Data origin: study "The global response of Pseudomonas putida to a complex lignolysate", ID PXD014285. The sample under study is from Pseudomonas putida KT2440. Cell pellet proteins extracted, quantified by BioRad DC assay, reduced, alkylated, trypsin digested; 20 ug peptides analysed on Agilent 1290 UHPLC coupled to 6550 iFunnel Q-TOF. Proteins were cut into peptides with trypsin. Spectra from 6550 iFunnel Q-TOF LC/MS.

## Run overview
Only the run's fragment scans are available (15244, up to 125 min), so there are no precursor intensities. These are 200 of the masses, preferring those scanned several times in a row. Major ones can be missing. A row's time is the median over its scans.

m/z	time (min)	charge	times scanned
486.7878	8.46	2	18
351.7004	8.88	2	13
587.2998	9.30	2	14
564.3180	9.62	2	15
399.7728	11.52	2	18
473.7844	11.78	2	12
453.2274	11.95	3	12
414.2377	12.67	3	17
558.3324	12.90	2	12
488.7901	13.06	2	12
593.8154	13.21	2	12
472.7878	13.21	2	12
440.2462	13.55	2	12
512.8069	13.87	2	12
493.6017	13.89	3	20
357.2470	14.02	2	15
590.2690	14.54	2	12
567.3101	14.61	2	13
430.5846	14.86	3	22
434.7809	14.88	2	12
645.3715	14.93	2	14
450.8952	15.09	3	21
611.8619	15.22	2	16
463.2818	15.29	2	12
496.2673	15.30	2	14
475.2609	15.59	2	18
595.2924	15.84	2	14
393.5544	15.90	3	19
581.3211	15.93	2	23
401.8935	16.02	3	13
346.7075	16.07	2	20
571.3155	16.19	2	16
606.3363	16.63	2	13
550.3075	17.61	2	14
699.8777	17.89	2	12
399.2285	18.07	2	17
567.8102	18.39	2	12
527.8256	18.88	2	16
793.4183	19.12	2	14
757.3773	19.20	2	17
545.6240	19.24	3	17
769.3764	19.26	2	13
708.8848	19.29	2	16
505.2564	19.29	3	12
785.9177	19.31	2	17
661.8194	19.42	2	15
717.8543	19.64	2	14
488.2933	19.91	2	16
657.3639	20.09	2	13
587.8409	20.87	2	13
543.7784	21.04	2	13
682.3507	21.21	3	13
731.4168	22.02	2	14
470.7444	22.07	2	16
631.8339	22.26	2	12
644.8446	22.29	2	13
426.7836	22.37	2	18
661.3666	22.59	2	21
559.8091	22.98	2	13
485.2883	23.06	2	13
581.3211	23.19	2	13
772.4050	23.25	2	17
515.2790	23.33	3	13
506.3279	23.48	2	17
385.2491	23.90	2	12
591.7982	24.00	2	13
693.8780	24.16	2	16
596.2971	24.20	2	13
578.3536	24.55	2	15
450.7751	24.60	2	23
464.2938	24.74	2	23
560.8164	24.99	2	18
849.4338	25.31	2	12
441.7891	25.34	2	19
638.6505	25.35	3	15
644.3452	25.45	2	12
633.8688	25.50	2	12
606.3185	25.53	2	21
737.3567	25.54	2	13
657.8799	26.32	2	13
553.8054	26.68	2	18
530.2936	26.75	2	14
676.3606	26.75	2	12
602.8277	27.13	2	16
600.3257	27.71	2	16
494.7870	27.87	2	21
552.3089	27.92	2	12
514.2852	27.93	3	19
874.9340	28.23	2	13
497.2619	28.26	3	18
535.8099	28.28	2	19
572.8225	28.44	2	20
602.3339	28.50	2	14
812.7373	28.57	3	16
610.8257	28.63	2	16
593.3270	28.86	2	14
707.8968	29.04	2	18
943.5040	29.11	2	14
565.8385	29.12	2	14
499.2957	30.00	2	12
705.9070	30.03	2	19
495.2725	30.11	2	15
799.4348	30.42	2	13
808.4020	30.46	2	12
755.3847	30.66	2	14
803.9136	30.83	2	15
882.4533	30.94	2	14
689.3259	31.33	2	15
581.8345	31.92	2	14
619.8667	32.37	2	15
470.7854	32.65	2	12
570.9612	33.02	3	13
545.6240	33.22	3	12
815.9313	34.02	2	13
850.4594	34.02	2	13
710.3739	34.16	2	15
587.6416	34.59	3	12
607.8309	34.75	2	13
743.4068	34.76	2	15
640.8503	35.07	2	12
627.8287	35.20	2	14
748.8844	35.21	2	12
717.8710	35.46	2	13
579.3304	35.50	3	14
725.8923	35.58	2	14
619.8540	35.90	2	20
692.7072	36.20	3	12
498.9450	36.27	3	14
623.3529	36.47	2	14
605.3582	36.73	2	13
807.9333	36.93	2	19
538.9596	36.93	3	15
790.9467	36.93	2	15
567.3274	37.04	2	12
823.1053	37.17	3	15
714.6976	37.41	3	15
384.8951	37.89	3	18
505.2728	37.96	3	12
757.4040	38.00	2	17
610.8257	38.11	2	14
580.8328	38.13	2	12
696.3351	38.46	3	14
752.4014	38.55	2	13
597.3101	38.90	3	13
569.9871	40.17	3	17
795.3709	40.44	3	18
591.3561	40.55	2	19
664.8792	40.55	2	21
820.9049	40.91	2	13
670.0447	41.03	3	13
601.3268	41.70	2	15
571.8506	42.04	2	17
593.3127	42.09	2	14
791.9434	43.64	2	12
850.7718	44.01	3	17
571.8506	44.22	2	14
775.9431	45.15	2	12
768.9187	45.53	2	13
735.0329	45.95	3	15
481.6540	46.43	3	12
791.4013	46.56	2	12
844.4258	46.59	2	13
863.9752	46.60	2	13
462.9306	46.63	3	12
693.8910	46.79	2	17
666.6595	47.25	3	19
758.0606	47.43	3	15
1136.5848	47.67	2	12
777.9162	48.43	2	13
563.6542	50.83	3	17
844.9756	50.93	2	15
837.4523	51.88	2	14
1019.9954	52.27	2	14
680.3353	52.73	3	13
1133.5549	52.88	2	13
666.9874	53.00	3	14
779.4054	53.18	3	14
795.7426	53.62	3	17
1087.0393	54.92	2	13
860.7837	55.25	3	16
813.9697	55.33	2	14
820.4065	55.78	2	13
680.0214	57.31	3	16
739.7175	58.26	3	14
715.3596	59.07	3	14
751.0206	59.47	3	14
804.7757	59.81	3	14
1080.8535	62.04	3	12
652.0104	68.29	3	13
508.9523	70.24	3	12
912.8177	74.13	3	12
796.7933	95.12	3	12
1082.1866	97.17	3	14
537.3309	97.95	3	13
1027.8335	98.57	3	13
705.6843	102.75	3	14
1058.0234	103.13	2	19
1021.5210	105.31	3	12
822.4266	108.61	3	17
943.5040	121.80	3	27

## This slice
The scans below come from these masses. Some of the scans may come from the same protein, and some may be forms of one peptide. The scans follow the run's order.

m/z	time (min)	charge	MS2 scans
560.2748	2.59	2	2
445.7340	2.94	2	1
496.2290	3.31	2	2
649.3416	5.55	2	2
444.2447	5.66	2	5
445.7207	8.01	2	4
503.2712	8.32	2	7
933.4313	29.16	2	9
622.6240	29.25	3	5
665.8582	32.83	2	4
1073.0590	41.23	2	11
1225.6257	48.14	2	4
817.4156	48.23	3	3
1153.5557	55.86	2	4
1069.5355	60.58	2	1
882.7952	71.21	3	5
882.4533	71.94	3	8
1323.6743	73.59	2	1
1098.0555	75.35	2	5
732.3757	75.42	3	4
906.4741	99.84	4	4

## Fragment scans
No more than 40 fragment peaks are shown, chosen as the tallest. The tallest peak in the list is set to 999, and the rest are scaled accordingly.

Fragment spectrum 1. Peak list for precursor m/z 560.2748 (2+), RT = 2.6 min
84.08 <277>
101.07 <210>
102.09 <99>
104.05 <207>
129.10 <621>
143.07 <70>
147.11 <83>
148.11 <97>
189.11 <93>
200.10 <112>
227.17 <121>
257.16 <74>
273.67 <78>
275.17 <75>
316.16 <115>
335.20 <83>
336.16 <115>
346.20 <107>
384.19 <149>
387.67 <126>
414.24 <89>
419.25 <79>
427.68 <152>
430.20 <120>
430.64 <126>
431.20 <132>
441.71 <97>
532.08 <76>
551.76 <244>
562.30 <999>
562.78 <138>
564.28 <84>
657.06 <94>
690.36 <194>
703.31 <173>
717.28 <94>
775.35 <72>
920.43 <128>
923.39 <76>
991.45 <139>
Ions assigned: 275.17 = y2, 346.20 = y3, 690.36 = y7, 920.43 = y9, 991.45 = y10, 430.20 = b4, 703.31 = b7, 387.67 = b8 2+, 129.10 = y1-H2O, 551.76 = precursor-NH3 2+, 84.08 = immonium K-NH3, 104.05 = immonium M
Candidates:
  KADDAMAAAQK, very strong, 99%
Source protein: Major outer membrane lipoprotein (oprI, Q88KG8)

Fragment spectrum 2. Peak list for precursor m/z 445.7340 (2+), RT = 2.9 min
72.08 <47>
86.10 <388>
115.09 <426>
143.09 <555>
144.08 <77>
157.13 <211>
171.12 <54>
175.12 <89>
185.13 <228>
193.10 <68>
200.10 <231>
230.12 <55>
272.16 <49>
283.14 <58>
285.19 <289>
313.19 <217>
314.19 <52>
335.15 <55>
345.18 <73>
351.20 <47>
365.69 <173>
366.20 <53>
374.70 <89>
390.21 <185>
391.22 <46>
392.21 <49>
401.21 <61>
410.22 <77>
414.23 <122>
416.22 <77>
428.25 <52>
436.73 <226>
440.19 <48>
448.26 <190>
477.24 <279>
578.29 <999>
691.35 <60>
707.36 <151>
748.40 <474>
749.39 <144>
Ions assigned: 175.12 = y1, 390.21 = y4, 477.24 = y5, 578.29 = y6, 748.40 = y8, 374.70 = y8 2+, 410.22 = y9 2+, 200.10 = b3, 313.19 = b4, 414.23 = b5, 230.12 = y5-H2O 2+, 365.69 = y8-H2O 2+, 401.21 = y9-H2O 2+, 115.09 = a2, 285.19 = a4, 436.73 = precursor-H2O 2+, 272.16 = int(GLT), 86.10 = immonium L/I
Candidates:
  AAGLTSGSAR, very strong, 99%
Source protein: Large ribosomal subunit protein uL11 (rplK, Q88QP5)

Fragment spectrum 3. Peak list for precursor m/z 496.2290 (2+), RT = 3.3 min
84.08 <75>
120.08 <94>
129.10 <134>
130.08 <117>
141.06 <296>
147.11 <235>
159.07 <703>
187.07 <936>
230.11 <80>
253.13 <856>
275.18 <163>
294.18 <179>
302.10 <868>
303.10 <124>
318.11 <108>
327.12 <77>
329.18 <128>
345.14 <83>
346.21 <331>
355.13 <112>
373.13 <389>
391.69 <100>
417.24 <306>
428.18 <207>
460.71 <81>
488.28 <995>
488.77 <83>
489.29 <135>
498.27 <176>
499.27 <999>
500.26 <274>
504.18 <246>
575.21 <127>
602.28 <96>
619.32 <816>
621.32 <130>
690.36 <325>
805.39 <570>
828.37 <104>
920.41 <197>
Relative to scan 1, the neutral mass is about 128.09 Da lighter. Shared peaks include that scan's y3 and y7. Moved by the same mass: scan 1's b4 to 302.10 (b3 here), b7 to 575.21 (b6 here).
Ions assigned: 147.11 = y1, 346.21 = y3, 417.24 = y4, 488.28 = y5, 619.32 = y6, 690.36 = y7, 805.39 = y8, 920.41 = y9, 460.71 = y9 2+, 187.07 = b2, 302.10 = b3, 373.13 = b4, 504.18 = b5, 575.21 = b6, 129.10 = y1-H2O, 329.18 = y3-NH3, 355.13 = b4-H2O, 159.07 = a2, 345.14 = a4, 318.11 = int(DAM), 84.08 = immonium K-NH3
Candidates:
  ADDAMAAAQK, strong, 90%
Source protein: Major outer membrane lipoprotein (oprI, Q88KG8)

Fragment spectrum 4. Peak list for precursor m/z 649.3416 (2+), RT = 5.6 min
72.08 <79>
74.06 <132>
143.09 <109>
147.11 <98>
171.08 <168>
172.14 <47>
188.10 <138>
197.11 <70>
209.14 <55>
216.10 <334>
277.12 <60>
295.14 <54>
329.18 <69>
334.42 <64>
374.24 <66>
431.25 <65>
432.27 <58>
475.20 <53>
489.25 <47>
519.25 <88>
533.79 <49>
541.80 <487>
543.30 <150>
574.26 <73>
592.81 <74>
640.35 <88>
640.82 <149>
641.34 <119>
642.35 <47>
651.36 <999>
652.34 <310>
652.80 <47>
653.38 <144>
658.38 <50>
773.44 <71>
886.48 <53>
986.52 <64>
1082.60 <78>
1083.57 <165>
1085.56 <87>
Ions assigned: 147.11 = y1, 374.24 = y3, 886.48 = y9, 1082.60 = y11, 541.80 = y11 2+, 216.10 = b2, 295.14 = b3-H2O, 188.10 = a2, 640.35 = precursor-H2O 2+, 72.08 = immonium V, 74.06 = immonium T
Candidates:
  NTPVNNGGIGQVK, very strong, 99%
Source protein: Thioredoxin peroxidase (tsaA, Q88NW9)

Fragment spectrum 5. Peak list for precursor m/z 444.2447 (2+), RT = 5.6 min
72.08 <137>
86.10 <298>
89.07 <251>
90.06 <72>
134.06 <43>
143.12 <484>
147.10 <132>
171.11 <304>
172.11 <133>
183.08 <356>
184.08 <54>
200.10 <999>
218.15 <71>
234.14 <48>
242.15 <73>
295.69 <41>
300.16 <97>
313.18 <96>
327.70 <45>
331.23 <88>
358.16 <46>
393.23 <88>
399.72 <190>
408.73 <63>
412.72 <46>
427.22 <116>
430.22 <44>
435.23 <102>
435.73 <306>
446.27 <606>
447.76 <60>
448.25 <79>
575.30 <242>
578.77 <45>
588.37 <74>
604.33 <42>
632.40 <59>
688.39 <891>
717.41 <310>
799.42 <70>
Ions assigned: 218.15 = y2, 331.23 = y3, 575.30 = y5, 688.39 = y6, 408.73 = y7 2+, 200.10 = b2, 799.42 = y7-NH3, 399.72 = y7-H2O 2+, 183.08 = b2-NH3, 172.11 = a2, 435.73 = precursor-NH3 2+, 242.15 = int(QL), 300.16 = int(DIA), 86.10 = immonium L/I
Candidates:
  AQLEDIAK, very strong, 99%
Source protein: Large ribosomal subunit protein uL11 (rplK, Q88QP5)

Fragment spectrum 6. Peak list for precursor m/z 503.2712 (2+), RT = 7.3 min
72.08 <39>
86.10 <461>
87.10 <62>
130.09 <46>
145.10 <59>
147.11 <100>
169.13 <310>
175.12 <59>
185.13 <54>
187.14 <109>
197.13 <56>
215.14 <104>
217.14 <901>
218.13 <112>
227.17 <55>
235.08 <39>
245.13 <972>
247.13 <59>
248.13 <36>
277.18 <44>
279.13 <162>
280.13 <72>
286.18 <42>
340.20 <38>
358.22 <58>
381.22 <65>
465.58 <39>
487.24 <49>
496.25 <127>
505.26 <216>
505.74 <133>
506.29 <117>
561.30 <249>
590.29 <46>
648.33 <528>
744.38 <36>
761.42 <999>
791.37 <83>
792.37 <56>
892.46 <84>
Ions assigned: 561.30 = y5, 648.33 = y6, 761.42 = y7, 381.22 = y7 2+, 892.46 = y8, 245.13 = b2, 358.22 = b3, 340.20 = b3-H2O, 217.14 = a2, 72.08 = immonium V, 86.10 = immonium L/I, 87.10 = immonium L/I M+1
Candidates:
  IMLSGEVTR, very strong, 98%
Source protein: Large ribosomal subunit protein uL15 (rplO, Q88QL6)

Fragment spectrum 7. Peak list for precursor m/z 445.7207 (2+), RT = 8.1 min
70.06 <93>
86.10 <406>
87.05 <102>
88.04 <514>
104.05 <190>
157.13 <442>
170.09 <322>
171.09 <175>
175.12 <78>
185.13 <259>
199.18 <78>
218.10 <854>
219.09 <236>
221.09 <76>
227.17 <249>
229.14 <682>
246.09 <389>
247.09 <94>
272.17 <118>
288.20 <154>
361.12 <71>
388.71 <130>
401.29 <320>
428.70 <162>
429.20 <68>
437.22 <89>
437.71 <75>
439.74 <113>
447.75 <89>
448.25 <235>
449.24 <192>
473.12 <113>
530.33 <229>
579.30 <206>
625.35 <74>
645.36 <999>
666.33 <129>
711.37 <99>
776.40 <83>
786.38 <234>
Ions assigned: 175.12 = y1, 288.20 = y2, 401.29 = y3, 530.33 = y4, 645.36 = y5, 776.40 = y6, 246.09 = b2, 361.12 = b3, 87.05 = a1, 86.10 = immonium L/I, 88.04 = immonium D, 104.05 = immonium M
Candidates:
  NMDELLR, very strong, 99%
Source protein: Thioredoxin peroxidase (tsaA, Q88NW9)

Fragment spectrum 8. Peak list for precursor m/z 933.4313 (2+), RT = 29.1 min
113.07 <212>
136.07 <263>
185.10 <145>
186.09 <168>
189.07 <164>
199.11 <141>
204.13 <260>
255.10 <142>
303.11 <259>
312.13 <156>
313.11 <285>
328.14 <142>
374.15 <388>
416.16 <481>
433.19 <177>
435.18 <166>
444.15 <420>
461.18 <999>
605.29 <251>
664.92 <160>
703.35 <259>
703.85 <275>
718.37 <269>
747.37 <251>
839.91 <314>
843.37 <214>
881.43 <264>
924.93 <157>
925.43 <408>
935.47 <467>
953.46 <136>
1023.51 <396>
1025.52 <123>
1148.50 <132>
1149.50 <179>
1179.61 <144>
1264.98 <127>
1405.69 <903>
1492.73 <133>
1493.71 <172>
Ions assigned: 204.13 = y2, 605.29 = y6, 718.37 = y7, 881.43 = y8, 1023.51 = y10, 1179.61 = y12, 1405.69 = y14, 703.35 = y14 2+, 1492.73 = y15, 189.07 = b2, 303.11 = b3, 374.15 = b4, 461.18 = b5, 843.37 = b9, 1148.50 = b12, 444.15 = b5-NH3, 433.19 = a5, 924.93 = precursor-NH3 2+, 186.09 = int(NA), 136.07 = immonium Y, 1149.50 = b12 M+1
Candidates:
  GMNASPEGVAAYLSENAGK, very strong, 99%
Source protein: Thioredoxin peroxidase (tsaA, Q88NW9)

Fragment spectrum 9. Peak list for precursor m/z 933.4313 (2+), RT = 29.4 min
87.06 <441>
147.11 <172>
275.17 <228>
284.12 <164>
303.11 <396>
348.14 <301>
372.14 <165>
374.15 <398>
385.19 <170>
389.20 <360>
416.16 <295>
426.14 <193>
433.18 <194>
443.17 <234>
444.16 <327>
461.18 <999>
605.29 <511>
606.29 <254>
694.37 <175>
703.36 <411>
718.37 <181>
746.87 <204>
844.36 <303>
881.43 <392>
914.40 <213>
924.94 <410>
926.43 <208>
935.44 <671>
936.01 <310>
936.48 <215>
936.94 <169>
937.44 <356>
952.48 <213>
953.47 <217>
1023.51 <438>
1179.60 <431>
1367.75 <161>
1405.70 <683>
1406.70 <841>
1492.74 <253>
The same precursor as scan 8 and at about the same time. The peaks in common include scan 8's y6, y7, y8, y10, y12, y14, y14 2+ and y15.
Ions assigned: 147.11 = y1, 275.17 = y3, 605.29 = y6, 718.37 = y7, 881.43 = y8, 952.48 = y9, 1023.51 = y10, 1179.60 = y12, 1405.70 = y14, 703.36 = y14 2+, 1492.74 = y15, 746.87 = y15 2+, 303.11 = b3, 374.15 = b4, 461.18 = b5, 914.40 = b10, 935.44 = y9-NH3, 443.17 = b5-H2O, 444.16 = b5-NH3, 433.18 = a5, 924.94 = precursor-NH3 2+, 87.06 = immonium N, 953.47 = y9 M+1, 1406.70 = y14 M+1
Candidates:
  GMNASPEGVAAYLSENAGK, very strong, 99%
Source protein: Thioredoxin peroxidase (tsaA, Q88NW9)

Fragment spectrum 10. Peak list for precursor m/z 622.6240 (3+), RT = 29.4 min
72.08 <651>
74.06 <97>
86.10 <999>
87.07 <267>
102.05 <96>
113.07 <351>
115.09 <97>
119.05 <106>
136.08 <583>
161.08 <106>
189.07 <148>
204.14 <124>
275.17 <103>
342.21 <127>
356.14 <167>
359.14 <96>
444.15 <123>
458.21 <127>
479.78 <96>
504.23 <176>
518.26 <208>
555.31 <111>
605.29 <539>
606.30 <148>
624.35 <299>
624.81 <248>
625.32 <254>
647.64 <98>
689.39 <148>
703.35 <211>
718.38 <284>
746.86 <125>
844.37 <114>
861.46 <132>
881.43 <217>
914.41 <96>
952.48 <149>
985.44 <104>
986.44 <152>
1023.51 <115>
Same neutral mass as scan 8, in a different charge state and at about the same time. Shared peaks include scan 8's b2, y2, y6, y7, y8, y10 and y14 2+.
Ions assigned: 74.06 = y1 2+, 204.14 = y2, 275.17 = y3, 518.26 = y5, 605.29 = y6, 718.38 = y7, 881.43 = y8, 952.48 = y9, 1023.51 = y10, 703.35 = y14 2+, 746.86 = y15 2+, 189.07 = b2, 914.41 = b10, 985.44 = b11, 356.14 = b4-H2O, 444.15 = b5-NH3, 161.08 = a2, 72.08 = immonium V, 86.10 = immonium L/I, 102.05 = immonium E, 136.08 = immonium Y
Candidates:
  GMNASPEGVAAYLSENAGK, very strong, 99%
Source protein: Thioredoxin peroxidase (tsaA, Q88NW9)

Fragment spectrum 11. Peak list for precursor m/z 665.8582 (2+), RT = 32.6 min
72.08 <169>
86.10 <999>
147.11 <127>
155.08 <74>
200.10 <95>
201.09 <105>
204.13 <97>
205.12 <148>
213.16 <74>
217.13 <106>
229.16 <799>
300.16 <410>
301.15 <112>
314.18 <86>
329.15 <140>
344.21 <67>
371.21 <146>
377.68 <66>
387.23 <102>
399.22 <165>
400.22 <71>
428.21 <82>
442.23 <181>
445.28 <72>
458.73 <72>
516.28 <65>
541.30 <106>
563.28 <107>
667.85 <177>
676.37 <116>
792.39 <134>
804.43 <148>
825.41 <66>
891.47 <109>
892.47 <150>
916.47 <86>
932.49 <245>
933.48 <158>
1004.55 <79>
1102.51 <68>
Ions assigned: 147.11 = y1, 204.13 = y2, 563.28 = y5, 676.37 = y6, 804.43 = y7, 932.49 = y8, 516.28 = y9 2+, 300.16 = b3, 399.22 = b4, 213.16 = int(LV), 72.08 = immonium V, 86.10 = immonium L/I
Candidates:
  ADLVQQLDMLGK, strong, 90%
Source protein: Acetyl-coenzyme A carboxylase carboxyl transferase subunit alpha (accA, Q88MG4)
Apparently also in the isolation window: AGAEIVSFTYFK (2+, m/z 666.84): 329.15 = b4, 442.23 = b5, 541.30 = b6, 792.39 = y6, 1004.55 = y8

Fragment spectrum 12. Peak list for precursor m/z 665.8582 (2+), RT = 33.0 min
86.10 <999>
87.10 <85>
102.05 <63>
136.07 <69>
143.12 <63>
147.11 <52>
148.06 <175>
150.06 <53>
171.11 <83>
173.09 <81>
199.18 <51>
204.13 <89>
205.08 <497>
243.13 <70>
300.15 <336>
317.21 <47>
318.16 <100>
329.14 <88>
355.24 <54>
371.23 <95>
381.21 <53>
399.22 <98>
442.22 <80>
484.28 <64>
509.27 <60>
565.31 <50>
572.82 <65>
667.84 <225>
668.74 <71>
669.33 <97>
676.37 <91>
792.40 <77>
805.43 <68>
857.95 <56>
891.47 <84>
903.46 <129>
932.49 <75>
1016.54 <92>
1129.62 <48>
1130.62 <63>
The same precursor as scan 11 and at about the same time. Shared peaks include scan 11's b3, b4, y1, y2, y6 and y8.
Ions assigned: 147.11 = y1, 204.13 = y2, 317.21 = y3, 676.37 = y6, 932.49 = y8, 572.82 = y10 2+, 300.15 = b3, 399.22 = b4, 381.21 = b4-H2O, 509.27 = b5-H2O, 371.23 = a4, 171.11 = int(LG), 86.10 = immonium L/I, 87.10 = immonium L/I M+1
Candidates:
  ADLVQQLDMLGK, strong, 90%
Source protein: Acetyl-coenzyme A carboxylase carboxyl transferase subunit alpha (accA, Q88MG4)

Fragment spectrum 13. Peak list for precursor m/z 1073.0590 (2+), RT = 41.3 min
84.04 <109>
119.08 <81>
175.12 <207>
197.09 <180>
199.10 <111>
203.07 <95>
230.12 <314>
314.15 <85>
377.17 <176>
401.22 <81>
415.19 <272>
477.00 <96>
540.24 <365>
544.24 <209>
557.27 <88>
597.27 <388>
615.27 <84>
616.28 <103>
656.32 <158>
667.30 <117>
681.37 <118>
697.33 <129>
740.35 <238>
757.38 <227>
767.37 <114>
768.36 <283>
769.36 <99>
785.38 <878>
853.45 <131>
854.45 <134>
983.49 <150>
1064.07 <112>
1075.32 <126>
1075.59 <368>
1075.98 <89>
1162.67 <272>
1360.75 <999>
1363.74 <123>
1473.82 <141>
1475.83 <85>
Ions assigned: 175.12 = y1, 377.17 = y3, 540.24 = y4, 740.35 = y6, 853.45 = y7, 1162.67 = y10, 1360.75 = y12, 1473.82 = y13, 230.12 = b2, 415.19 = b4, 544.24 = b5, 615.27 = b6, 785.38 = b8, 983.49 = b10, 597.27 = b6-H2O, 767.37 = b8-H2O, 768.36 = b8-NH3, 757.38 = a8, 1064.07 = precursor-H2O 2+, 203.07 = int(SD), 314.15 = int(QGQ), 84.04 = immonium E-H2O, 854.45 = y7 M+1
Candidates:
  TQGQEAGLPTPVIITVYSDR, very strong, 99%
Source protein: Large ribosomal subunit protein uL11 (rplK, Q88QP5)

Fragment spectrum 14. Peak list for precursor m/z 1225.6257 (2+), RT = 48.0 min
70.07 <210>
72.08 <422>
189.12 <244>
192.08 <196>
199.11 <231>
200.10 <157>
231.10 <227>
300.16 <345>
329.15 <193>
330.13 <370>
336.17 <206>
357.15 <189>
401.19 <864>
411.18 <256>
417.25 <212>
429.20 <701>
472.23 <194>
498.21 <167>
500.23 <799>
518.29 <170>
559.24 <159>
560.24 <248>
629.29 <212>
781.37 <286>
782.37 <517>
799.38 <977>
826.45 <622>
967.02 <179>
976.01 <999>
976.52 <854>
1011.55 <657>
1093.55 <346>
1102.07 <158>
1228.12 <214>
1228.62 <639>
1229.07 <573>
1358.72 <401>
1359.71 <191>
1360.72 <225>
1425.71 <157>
Ions assigned: 417.25 = y3, 518.29 = y4, 1358.72 = y12, 826.45 = y15 2+, 976.01 = y18 2+, 1011.55 = y19 2+, 330.13 = b3, 429.20 = b4, 500.23 = b5, 799.38 = b8, 967.02 = y18-H2O 2+, 411.18 = b4-H2O, 781.37 = b8-H2O, 231.10 = a2, 199.11 = int(PT), 300.16 = int(EAV), 70.07 = immonium P, 72.08 = immonium V
Candidates:
  EEAVAPTTPPVPSAEETLLTEIR, strong, 90%
Source protein: Large-conductance mechanosensitive channel (mscL, Q88E23)

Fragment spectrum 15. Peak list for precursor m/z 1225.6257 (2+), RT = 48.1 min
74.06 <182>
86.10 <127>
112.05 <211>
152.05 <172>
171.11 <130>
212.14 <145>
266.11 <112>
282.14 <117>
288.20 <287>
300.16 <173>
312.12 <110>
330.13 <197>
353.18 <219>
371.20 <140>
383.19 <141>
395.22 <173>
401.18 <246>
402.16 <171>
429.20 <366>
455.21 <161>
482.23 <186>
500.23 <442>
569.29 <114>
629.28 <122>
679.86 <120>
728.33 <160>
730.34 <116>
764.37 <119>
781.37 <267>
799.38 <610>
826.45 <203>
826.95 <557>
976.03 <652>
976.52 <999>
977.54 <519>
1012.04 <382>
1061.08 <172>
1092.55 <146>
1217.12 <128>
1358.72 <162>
Same precursor as scan 14 and at about the same time. Recurring here: that scan's b3, b4, b5, b8, y12, y15 2+ and y18 2+.
Ions assigned: 288.20 = y2, 1358.72 = y12, 679.86 = y12 2+, 826.45 = y15 2+, 976.03 = y18 2+, 1061.08 = y20 2+, 330.13 = b3, 429.20 = b4, 500.23 = b5, 799.38 = b8, 1092.55 = b11, 312.12 = b3-H2O, 482.23 = b5-H2O, 781.37 = b8-H2O, 1217.12 = precursor-NH3 2+, 171.11 = int(AV), 300.16 = int(EAV), 74.06 = immonium T, 86.10 = immonium L/I, 976.52 = y18 2+ M+1
Candidates:
  EEAVAPTTPPVPSAEETLLTEIR, strong, 90%
Source protein: Large-conductance mechanosensitive channel (mscL, Q88E23)

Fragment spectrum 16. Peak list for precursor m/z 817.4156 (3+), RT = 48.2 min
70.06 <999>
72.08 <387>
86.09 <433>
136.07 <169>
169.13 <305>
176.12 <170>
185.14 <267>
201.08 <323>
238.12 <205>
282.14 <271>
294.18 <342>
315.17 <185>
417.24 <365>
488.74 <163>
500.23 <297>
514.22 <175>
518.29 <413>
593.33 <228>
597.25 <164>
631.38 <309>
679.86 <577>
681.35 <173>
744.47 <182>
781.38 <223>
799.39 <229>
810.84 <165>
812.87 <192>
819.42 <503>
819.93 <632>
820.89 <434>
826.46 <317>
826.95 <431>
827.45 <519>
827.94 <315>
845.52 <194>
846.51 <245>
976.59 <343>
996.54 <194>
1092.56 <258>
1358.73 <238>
Same neutral mass as scan 14, in a different charge state and at about the same time. Recurring here: that scan's b5, b8, y3, y4, y12 and y15 2+.
Ions assigned: 417.24 = y3, 518.29 = y4, 631.38 = y5, 744.47 = y6, 845.52 = y7, 1358.73 = y12, 679.86 = y12 2+, 826.46 = y15 2+, 500.23 = b5, 799.39 = b8, 1092.56 = b11, 781.38 = b8-H2O, 514.22 = int(PSAEE), 70.06 = immonium P, 72.08 = immonium V, 86.09 = immonium L/I
Candidates:
  EEAVAPTTPPVPSAEETLLTEIR, strong, 90%
Source protein: Large-conductance mechanosensitive channel (mscL, Q88E23)

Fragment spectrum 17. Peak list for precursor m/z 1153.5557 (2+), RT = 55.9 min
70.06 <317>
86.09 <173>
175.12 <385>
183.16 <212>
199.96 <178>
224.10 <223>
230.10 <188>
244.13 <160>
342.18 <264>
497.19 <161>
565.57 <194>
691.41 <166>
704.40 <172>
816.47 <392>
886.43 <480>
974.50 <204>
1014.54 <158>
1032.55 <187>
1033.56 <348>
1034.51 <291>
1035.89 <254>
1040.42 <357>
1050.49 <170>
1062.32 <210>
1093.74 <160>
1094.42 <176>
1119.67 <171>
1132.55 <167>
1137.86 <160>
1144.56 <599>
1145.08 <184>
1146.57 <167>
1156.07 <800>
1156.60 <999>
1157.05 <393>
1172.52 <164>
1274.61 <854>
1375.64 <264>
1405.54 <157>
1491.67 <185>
Ions assigned: 175.12 = y1, 886.43 = y8, 1274.61 = y12, 1375.64 = y13, 342.18 = b3, 816.47 = b7, 1032.55 = b9, 1014.54 = b9-H2O, 1144.56 = precursor-H2O 2+, 1145.08 = precursor-NH3 2+, 70.06 = immonium P, 86.09 = immonium L/I
Candidates:
  MPILTFIDTPGAYPGIDAEER, strong, 90%
Source protein: Acetyl-coenzyme A carboxylase carboxyl transferase subunit alpha (accA, Q88MG4)

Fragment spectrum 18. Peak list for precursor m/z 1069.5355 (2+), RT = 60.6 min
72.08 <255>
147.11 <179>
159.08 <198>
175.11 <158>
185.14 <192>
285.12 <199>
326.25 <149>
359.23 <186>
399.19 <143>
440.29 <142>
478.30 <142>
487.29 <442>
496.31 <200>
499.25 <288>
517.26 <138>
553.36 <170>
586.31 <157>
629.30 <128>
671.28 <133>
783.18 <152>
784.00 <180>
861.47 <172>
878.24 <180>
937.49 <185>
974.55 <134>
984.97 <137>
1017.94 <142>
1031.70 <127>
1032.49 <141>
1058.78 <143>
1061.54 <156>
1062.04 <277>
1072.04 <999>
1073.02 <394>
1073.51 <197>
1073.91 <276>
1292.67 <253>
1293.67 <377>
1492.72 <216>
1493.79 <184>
Ions assigned: 359.23 = y3, 487.29 = y4, 861.47 = y7, 974.55 = y8, 1292.67 = y11, 517.26 = b5, 285.12 = b3-H2O, 399.19 = b4-NH3, 499.25 = b5-H2O, 1032.49 = b10-H2O, 1293.67 = y11 M+1
Candidates:
  SNTLTESIFGNLTSWQIAR, strong, 90%
Source protein: Acetyl-coenzyme A carboxylase carboxyl transferase subunit alpha (accA, Q88MG4)

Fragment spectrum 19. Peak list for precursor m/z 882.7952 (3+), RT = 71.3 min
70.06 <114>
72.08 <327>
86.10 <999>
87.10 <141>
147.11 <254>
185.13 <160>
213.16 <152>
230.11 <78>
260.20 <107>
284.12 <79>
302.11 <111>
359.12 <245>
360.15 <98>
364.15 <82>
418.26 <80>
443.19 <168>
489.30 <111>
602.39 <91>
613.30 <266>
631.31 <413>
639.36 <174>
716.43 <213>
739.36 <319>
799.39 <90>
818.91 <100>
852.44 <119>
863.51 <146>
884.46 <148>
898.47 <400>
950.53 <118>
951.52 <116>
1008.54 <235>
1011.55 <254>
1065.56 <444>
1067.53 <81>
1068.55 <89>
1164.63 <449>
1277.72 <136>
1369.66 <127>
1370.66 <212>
Ions assigned: 147.11 = y1, 260.20 = y2, 418.26 = y4, 489.30 = y5, 602.39 = y6, 716.43 = y7, 950.53 = y9, 1065.56 = y10, 1164.63 = y11, 1277.72 = y12, 639.36 = y12 2+, 1008.54 = y20 2+, 284.12 = b3, 631.31 = b6, 799.39 = b8, 898.47 = b9, 1011.55 = b10, 1369.66 = b14, 613.30 = b6-H2O, 213.16 = int(VL), 230.11 = int(ASA), 359.12 = int(GN[Deamidated]GE), 364.15 = int(DFT), 70.06 = immonium P, 72.08 = immonium V, 86.10 = immonium L/I, 87.10 = immonium L/I M+1, 1370.66 = b14 M+1
Candidates:
  APDFTVPAVLGN[Deamidated]GEIVDSFNLASAIK, moderate, 80%
  APDFTVPAVLGNGEIVDSFNLASAIK with an M+1 precursor, very weak, 5%
Source protein: Thioredoxin peroxidase (tsaA, Q88NW9)

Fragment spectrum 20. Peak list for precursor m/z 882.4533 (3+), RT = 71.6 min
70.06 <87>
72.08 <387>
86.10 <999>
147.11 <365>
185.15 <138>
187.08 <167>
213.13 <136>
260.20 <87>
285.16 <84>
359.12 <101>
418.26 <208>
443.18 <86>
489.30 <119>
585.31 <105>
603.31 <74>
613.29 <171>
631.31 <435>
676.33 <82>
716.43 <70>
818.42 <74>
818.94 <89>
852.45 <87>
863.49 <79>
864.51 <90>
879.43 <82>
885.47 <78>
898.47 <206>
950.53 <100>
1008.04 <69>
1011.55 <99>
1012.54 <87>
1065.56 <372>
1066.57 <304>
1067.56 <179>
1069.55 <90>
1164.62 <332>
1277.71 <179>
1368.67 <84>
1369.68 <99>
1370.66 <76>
Ions assigned: 147.11 = y1, 260.20 = y2, 418.26 = y4, 489.30 = y5, 716.43 = y7, 863.49 = y8, 950.53 = y9, 1065.56 = y10, 1164.62 = y11, 1277.71 = y12, 1008.04 = y20 2+, 631.31 = b6, 898.47 = b9, 1011.55 = b10, 1368.67 = b14, 613.29 = b6-H2O, 603.31 = a6, 285.16 = int(LGN), 72.08 = immonium V, 86.10 = immonium L/I, 1369.68 = b14 M+1
Candidates:
  APDFTVPAVLGNGEIVDSFNLASAIK, very strong, 99%
Source protein: Thioredoxin peroxidase (tsaA, Q88NW9)

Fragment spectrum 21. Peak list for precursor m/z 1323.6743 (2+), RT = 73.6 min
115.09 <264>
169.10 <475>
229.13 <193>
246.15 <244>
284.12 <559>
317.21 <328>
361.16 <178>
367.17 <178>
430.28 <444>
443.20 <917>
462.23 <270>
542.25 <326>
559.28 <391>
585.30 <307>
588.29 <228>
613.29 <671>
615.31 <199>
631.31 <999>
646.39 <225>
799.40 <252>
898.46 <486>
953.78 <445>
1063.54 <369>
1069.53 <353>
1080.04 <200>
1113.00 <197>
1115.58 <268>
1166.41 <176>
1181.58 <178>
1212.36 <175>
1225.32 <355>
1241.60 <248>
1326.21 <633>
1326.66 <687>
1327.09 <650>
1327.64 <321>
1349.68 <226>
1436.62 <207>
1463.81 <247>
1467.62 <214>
Ions assigned: 169.10 = b2, 284.12 = b3, 631.31 = b6, 898.46 = b9, 613.29 = b6-H2O
Candidates:
  APDFTVPAVLGN[Deamidated]GEIVDSFNLASAIK, very weak, 25%
  APDFTVPAVLGNGEIVDSFN[Deamidated]LASAIK, very weak, 5%
Source protein: Thioredoxin peroxidase (tsaA, Q88NW9), if the peptide is right

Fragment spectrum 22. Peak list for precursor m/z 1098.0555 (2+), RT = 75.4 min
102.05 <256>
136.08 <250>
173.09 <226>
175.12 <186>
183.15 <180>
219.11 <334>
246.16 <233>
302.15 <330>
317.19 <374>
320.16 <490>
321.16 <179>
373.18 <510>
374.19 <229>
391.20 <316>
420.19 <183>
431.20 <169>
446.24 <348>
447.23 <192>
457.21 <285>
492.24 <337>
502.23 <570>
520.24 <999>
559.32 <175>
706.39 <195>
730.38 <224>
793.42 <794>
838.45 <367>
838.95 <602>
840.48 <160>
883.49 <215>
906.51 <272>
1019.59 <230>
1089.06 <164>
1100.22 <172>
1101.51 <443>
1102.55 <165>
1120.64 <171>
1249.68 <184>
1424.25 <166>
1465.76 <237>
Ions assigned: 175.12 = y1, 246.16 = y2, 317.19 = y3, 446.24 = y4, 559.32 = y5, 706.39 = y6, 793.42 = y7, 906.51 = y8, 1019.59 = y9, 1120.64 = y10, 1249.68 = y11, 1465.76 = y13, 838.45 = y15 2+, 219.11 = b2, 320.16 = b3, 391.20 = b4, 520.24 = b5, 730.38 = b7, 302.15 = b3-H2O, 502.23 = b5-H2O, 492.24 = a5, 1089.06 = precursor-H2O 2+, 173.09 = int(TA), 102.05 = immonium E, 838.95 = y15 2+ M+1
Candidates:
  AFTAEPISEETLLSFLEAAR, very strong, 99%
Source protein: Oxidoreductase (Nitroreductase family) (PP_4588, Q88E78)

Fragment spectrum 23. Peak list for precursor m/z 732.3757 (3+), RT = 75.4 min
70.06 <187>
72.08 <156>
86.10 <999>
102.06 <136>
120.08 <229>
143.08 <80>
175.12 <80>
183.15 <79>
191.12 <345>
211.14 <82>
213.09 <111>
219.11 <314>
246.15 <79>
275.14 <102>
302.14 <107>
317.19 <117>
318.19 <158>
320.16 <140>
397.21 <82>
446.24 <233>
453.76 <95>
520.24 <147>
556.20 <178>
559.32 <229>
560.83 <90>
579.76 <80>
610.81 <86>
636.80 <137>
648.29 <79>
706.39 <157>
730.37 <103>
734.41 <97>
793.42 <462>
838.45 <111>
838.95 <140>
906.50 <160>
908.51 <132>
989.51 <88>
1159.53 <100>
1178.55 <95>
The same neutral mass as scan 22, in a different charge state and at about the same time. Shared peaks include that scan's y2, y3, y4, y5, y6, y7, y8 and y15 2+.
Ions assigned: 175.12 = y1, 246.15 = y2, 317.19 = y3, 446.24 = y4, 559.32 = y5, 706.39 = y6, 793.42 = y7, 397.21 = y7 2+, 906.50 = y8, 453.76 = y8 2+, 560.83 = y10 2+, 838.45 = y15 2+, 320.16 = b3, 520.24 = b5, 730.37 = b7, 191.12 = a2, 183.15 = int(PI-CO), 211.14 = int(PI), 70.06 = immonium P, 86.10 = immonium L/I, 102.06 = immonium E, 120.08 = immonium F, 838.95 = y15 2+ M+1
Candidates:
  AFTAEPISEETLLSFLEAAR, very strong, 99%
Source protein: Oxidoreductase (Nitroreductase family) (PP_4588, Q88E78)

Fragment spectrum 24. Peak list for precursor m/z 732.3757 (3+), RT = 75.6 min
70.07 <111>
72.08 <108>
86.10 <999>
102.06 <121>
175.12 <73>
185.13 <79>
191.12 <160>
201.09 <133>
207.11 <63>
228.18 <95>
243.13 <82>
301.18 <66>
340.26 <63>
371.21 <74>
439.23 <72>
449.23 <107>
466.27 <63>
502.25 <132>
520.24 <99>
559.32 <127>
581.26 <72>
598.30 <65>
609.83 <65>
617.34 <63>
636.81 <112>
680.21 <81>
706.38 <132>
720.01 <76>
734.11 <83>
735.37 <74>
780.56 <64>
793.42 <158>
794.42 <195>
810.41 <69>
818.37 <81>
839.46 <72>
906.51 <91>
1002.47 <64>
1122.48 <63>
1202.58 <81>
The same precursor as scan 23 and at about the same time. The peaks in common include that scan's b5, y1, y5, y6, y7 and y8.
Ions assigned: 175.12 = y1, 559.32 = y5, 706.38 = y6, 793.42 = y7, 906.51 = y8, 520.24 = b5, 191.12 = a2, 70.07 = immonium P, 86.10 = immonium L/I, 102.06 = immonium E
Candidates:
  AFTAEPISEETLLSFLEAAR, strong, 90%
Source protein: Oxidoreductase (Nitroreductase family) (PP_4588, Q88E78)

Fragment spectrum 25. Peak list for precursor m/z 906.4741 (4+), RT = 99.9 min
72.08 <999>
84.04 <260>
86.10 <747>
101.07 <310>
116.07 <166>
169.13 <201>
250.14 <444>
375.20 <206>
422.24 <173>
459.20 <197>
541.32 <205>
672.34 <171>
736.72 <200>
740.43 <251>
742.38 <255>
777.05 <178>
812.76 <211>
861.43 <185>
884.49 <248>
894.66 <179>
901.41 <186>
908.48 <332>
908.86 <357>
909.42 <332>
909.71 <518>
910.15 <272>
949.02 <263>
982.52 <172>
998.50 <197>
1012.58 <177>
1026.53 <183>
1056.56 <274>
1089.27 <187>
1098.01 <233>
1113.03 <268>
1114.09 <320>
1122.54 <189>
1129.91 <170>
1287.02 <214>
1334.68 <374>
Ions assigned: nothing assigned
Candidates: none found

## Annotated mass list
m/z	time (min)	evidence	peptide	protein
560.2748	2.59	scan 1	KADDAMAAAQK	oprI
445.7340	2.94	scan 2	AAGLTSGSAR	rplK
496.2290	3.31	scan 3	ADDAMAAAQK	oprI
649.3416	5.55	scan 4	NTPVNNGGIGQVK	tsaA
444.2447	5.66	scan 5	AQLEDIAK	rplK
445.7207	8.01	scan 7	NMDELLR	tsaA
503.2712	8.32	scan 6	IMLSGEVTR	rplO
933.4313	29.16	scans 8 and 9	GMNASPEGVAAYLSENAGK	tsaA
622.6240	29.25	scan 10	GMNASPEGVAAYLSENAGK	tsaA
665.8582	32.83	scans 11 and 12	ADLVQQLDMLGK	accA
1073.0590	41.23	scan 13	TQGQEAGLPTPVIITVYSDR	rplK
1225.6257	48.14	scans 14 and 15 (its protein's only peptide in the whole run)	EEAVAPTTPPVPSAEETLLTEIR	mscL (rests on one peptide)
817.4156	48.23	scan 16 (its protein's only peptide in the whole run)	EEAVAPTTPPVPSAEETLLTEIR	mscL (rests on one peptide)
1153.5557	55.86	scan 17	MPILTFIDTPGAYPGIDAEER	accA
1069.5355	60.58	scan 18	SNTLTESIFGNLTSWQIAR	accA
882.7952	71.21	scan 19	APDFTVPAVLGN[Deamidated]GEIVDSFNLASAIK (uncertain)	tsaA
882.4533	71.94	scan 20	APDFTVPAVLGNGEIVDSFNLASAIK	tsaA
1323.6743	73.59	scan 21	APDFTVPAVLGN[Deamidated]GEIVDSFNLASAIK (only a guess)	tsaA, if the peptide is right
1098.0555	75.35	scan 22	AFTAEPISEETLLSFLEAAR	Oxidoreductase (Nitroreductase family) (Q88E78)
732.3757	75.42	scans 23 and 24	AFTAEPISEETLLSFLEAAR	Oxidoreductase (Nitroreductase family) (Q88E78)
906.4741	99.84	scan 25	unknown	-

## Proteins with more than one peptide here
- Scans 1 and 3: 2 peptides of Major outer membrane lipoprotein (oprI, Q88KG8). These scans cover residues 51-61 of its 83 residues.
- Scans 2, 5 and 13: 3 peptides of Large ribosomal subunit protein uL11 (rplK, Q88QP5). These scans cover residues 46-65, 83-92 and 104-111 of its 143 residues.
- Scans 4, 7, 8, 9, 10, 19 and 20: 4 peptides of Thioredoxin peroxidase (tsaA, Q88NW9). These scans cover residues 9-34, 88-100, 150-156 and 181-199 of its 200 residues. Scan 21 may belong here too.
- Scans 11, 12, 17 and 18: 3 peptides of Acetyl-coenzyme A carboxylase carboxyl transferase subunit alpha (accA, Q88MG4). These scans cover residues 44-62, 152-172 and 285-296 of its 315 residues.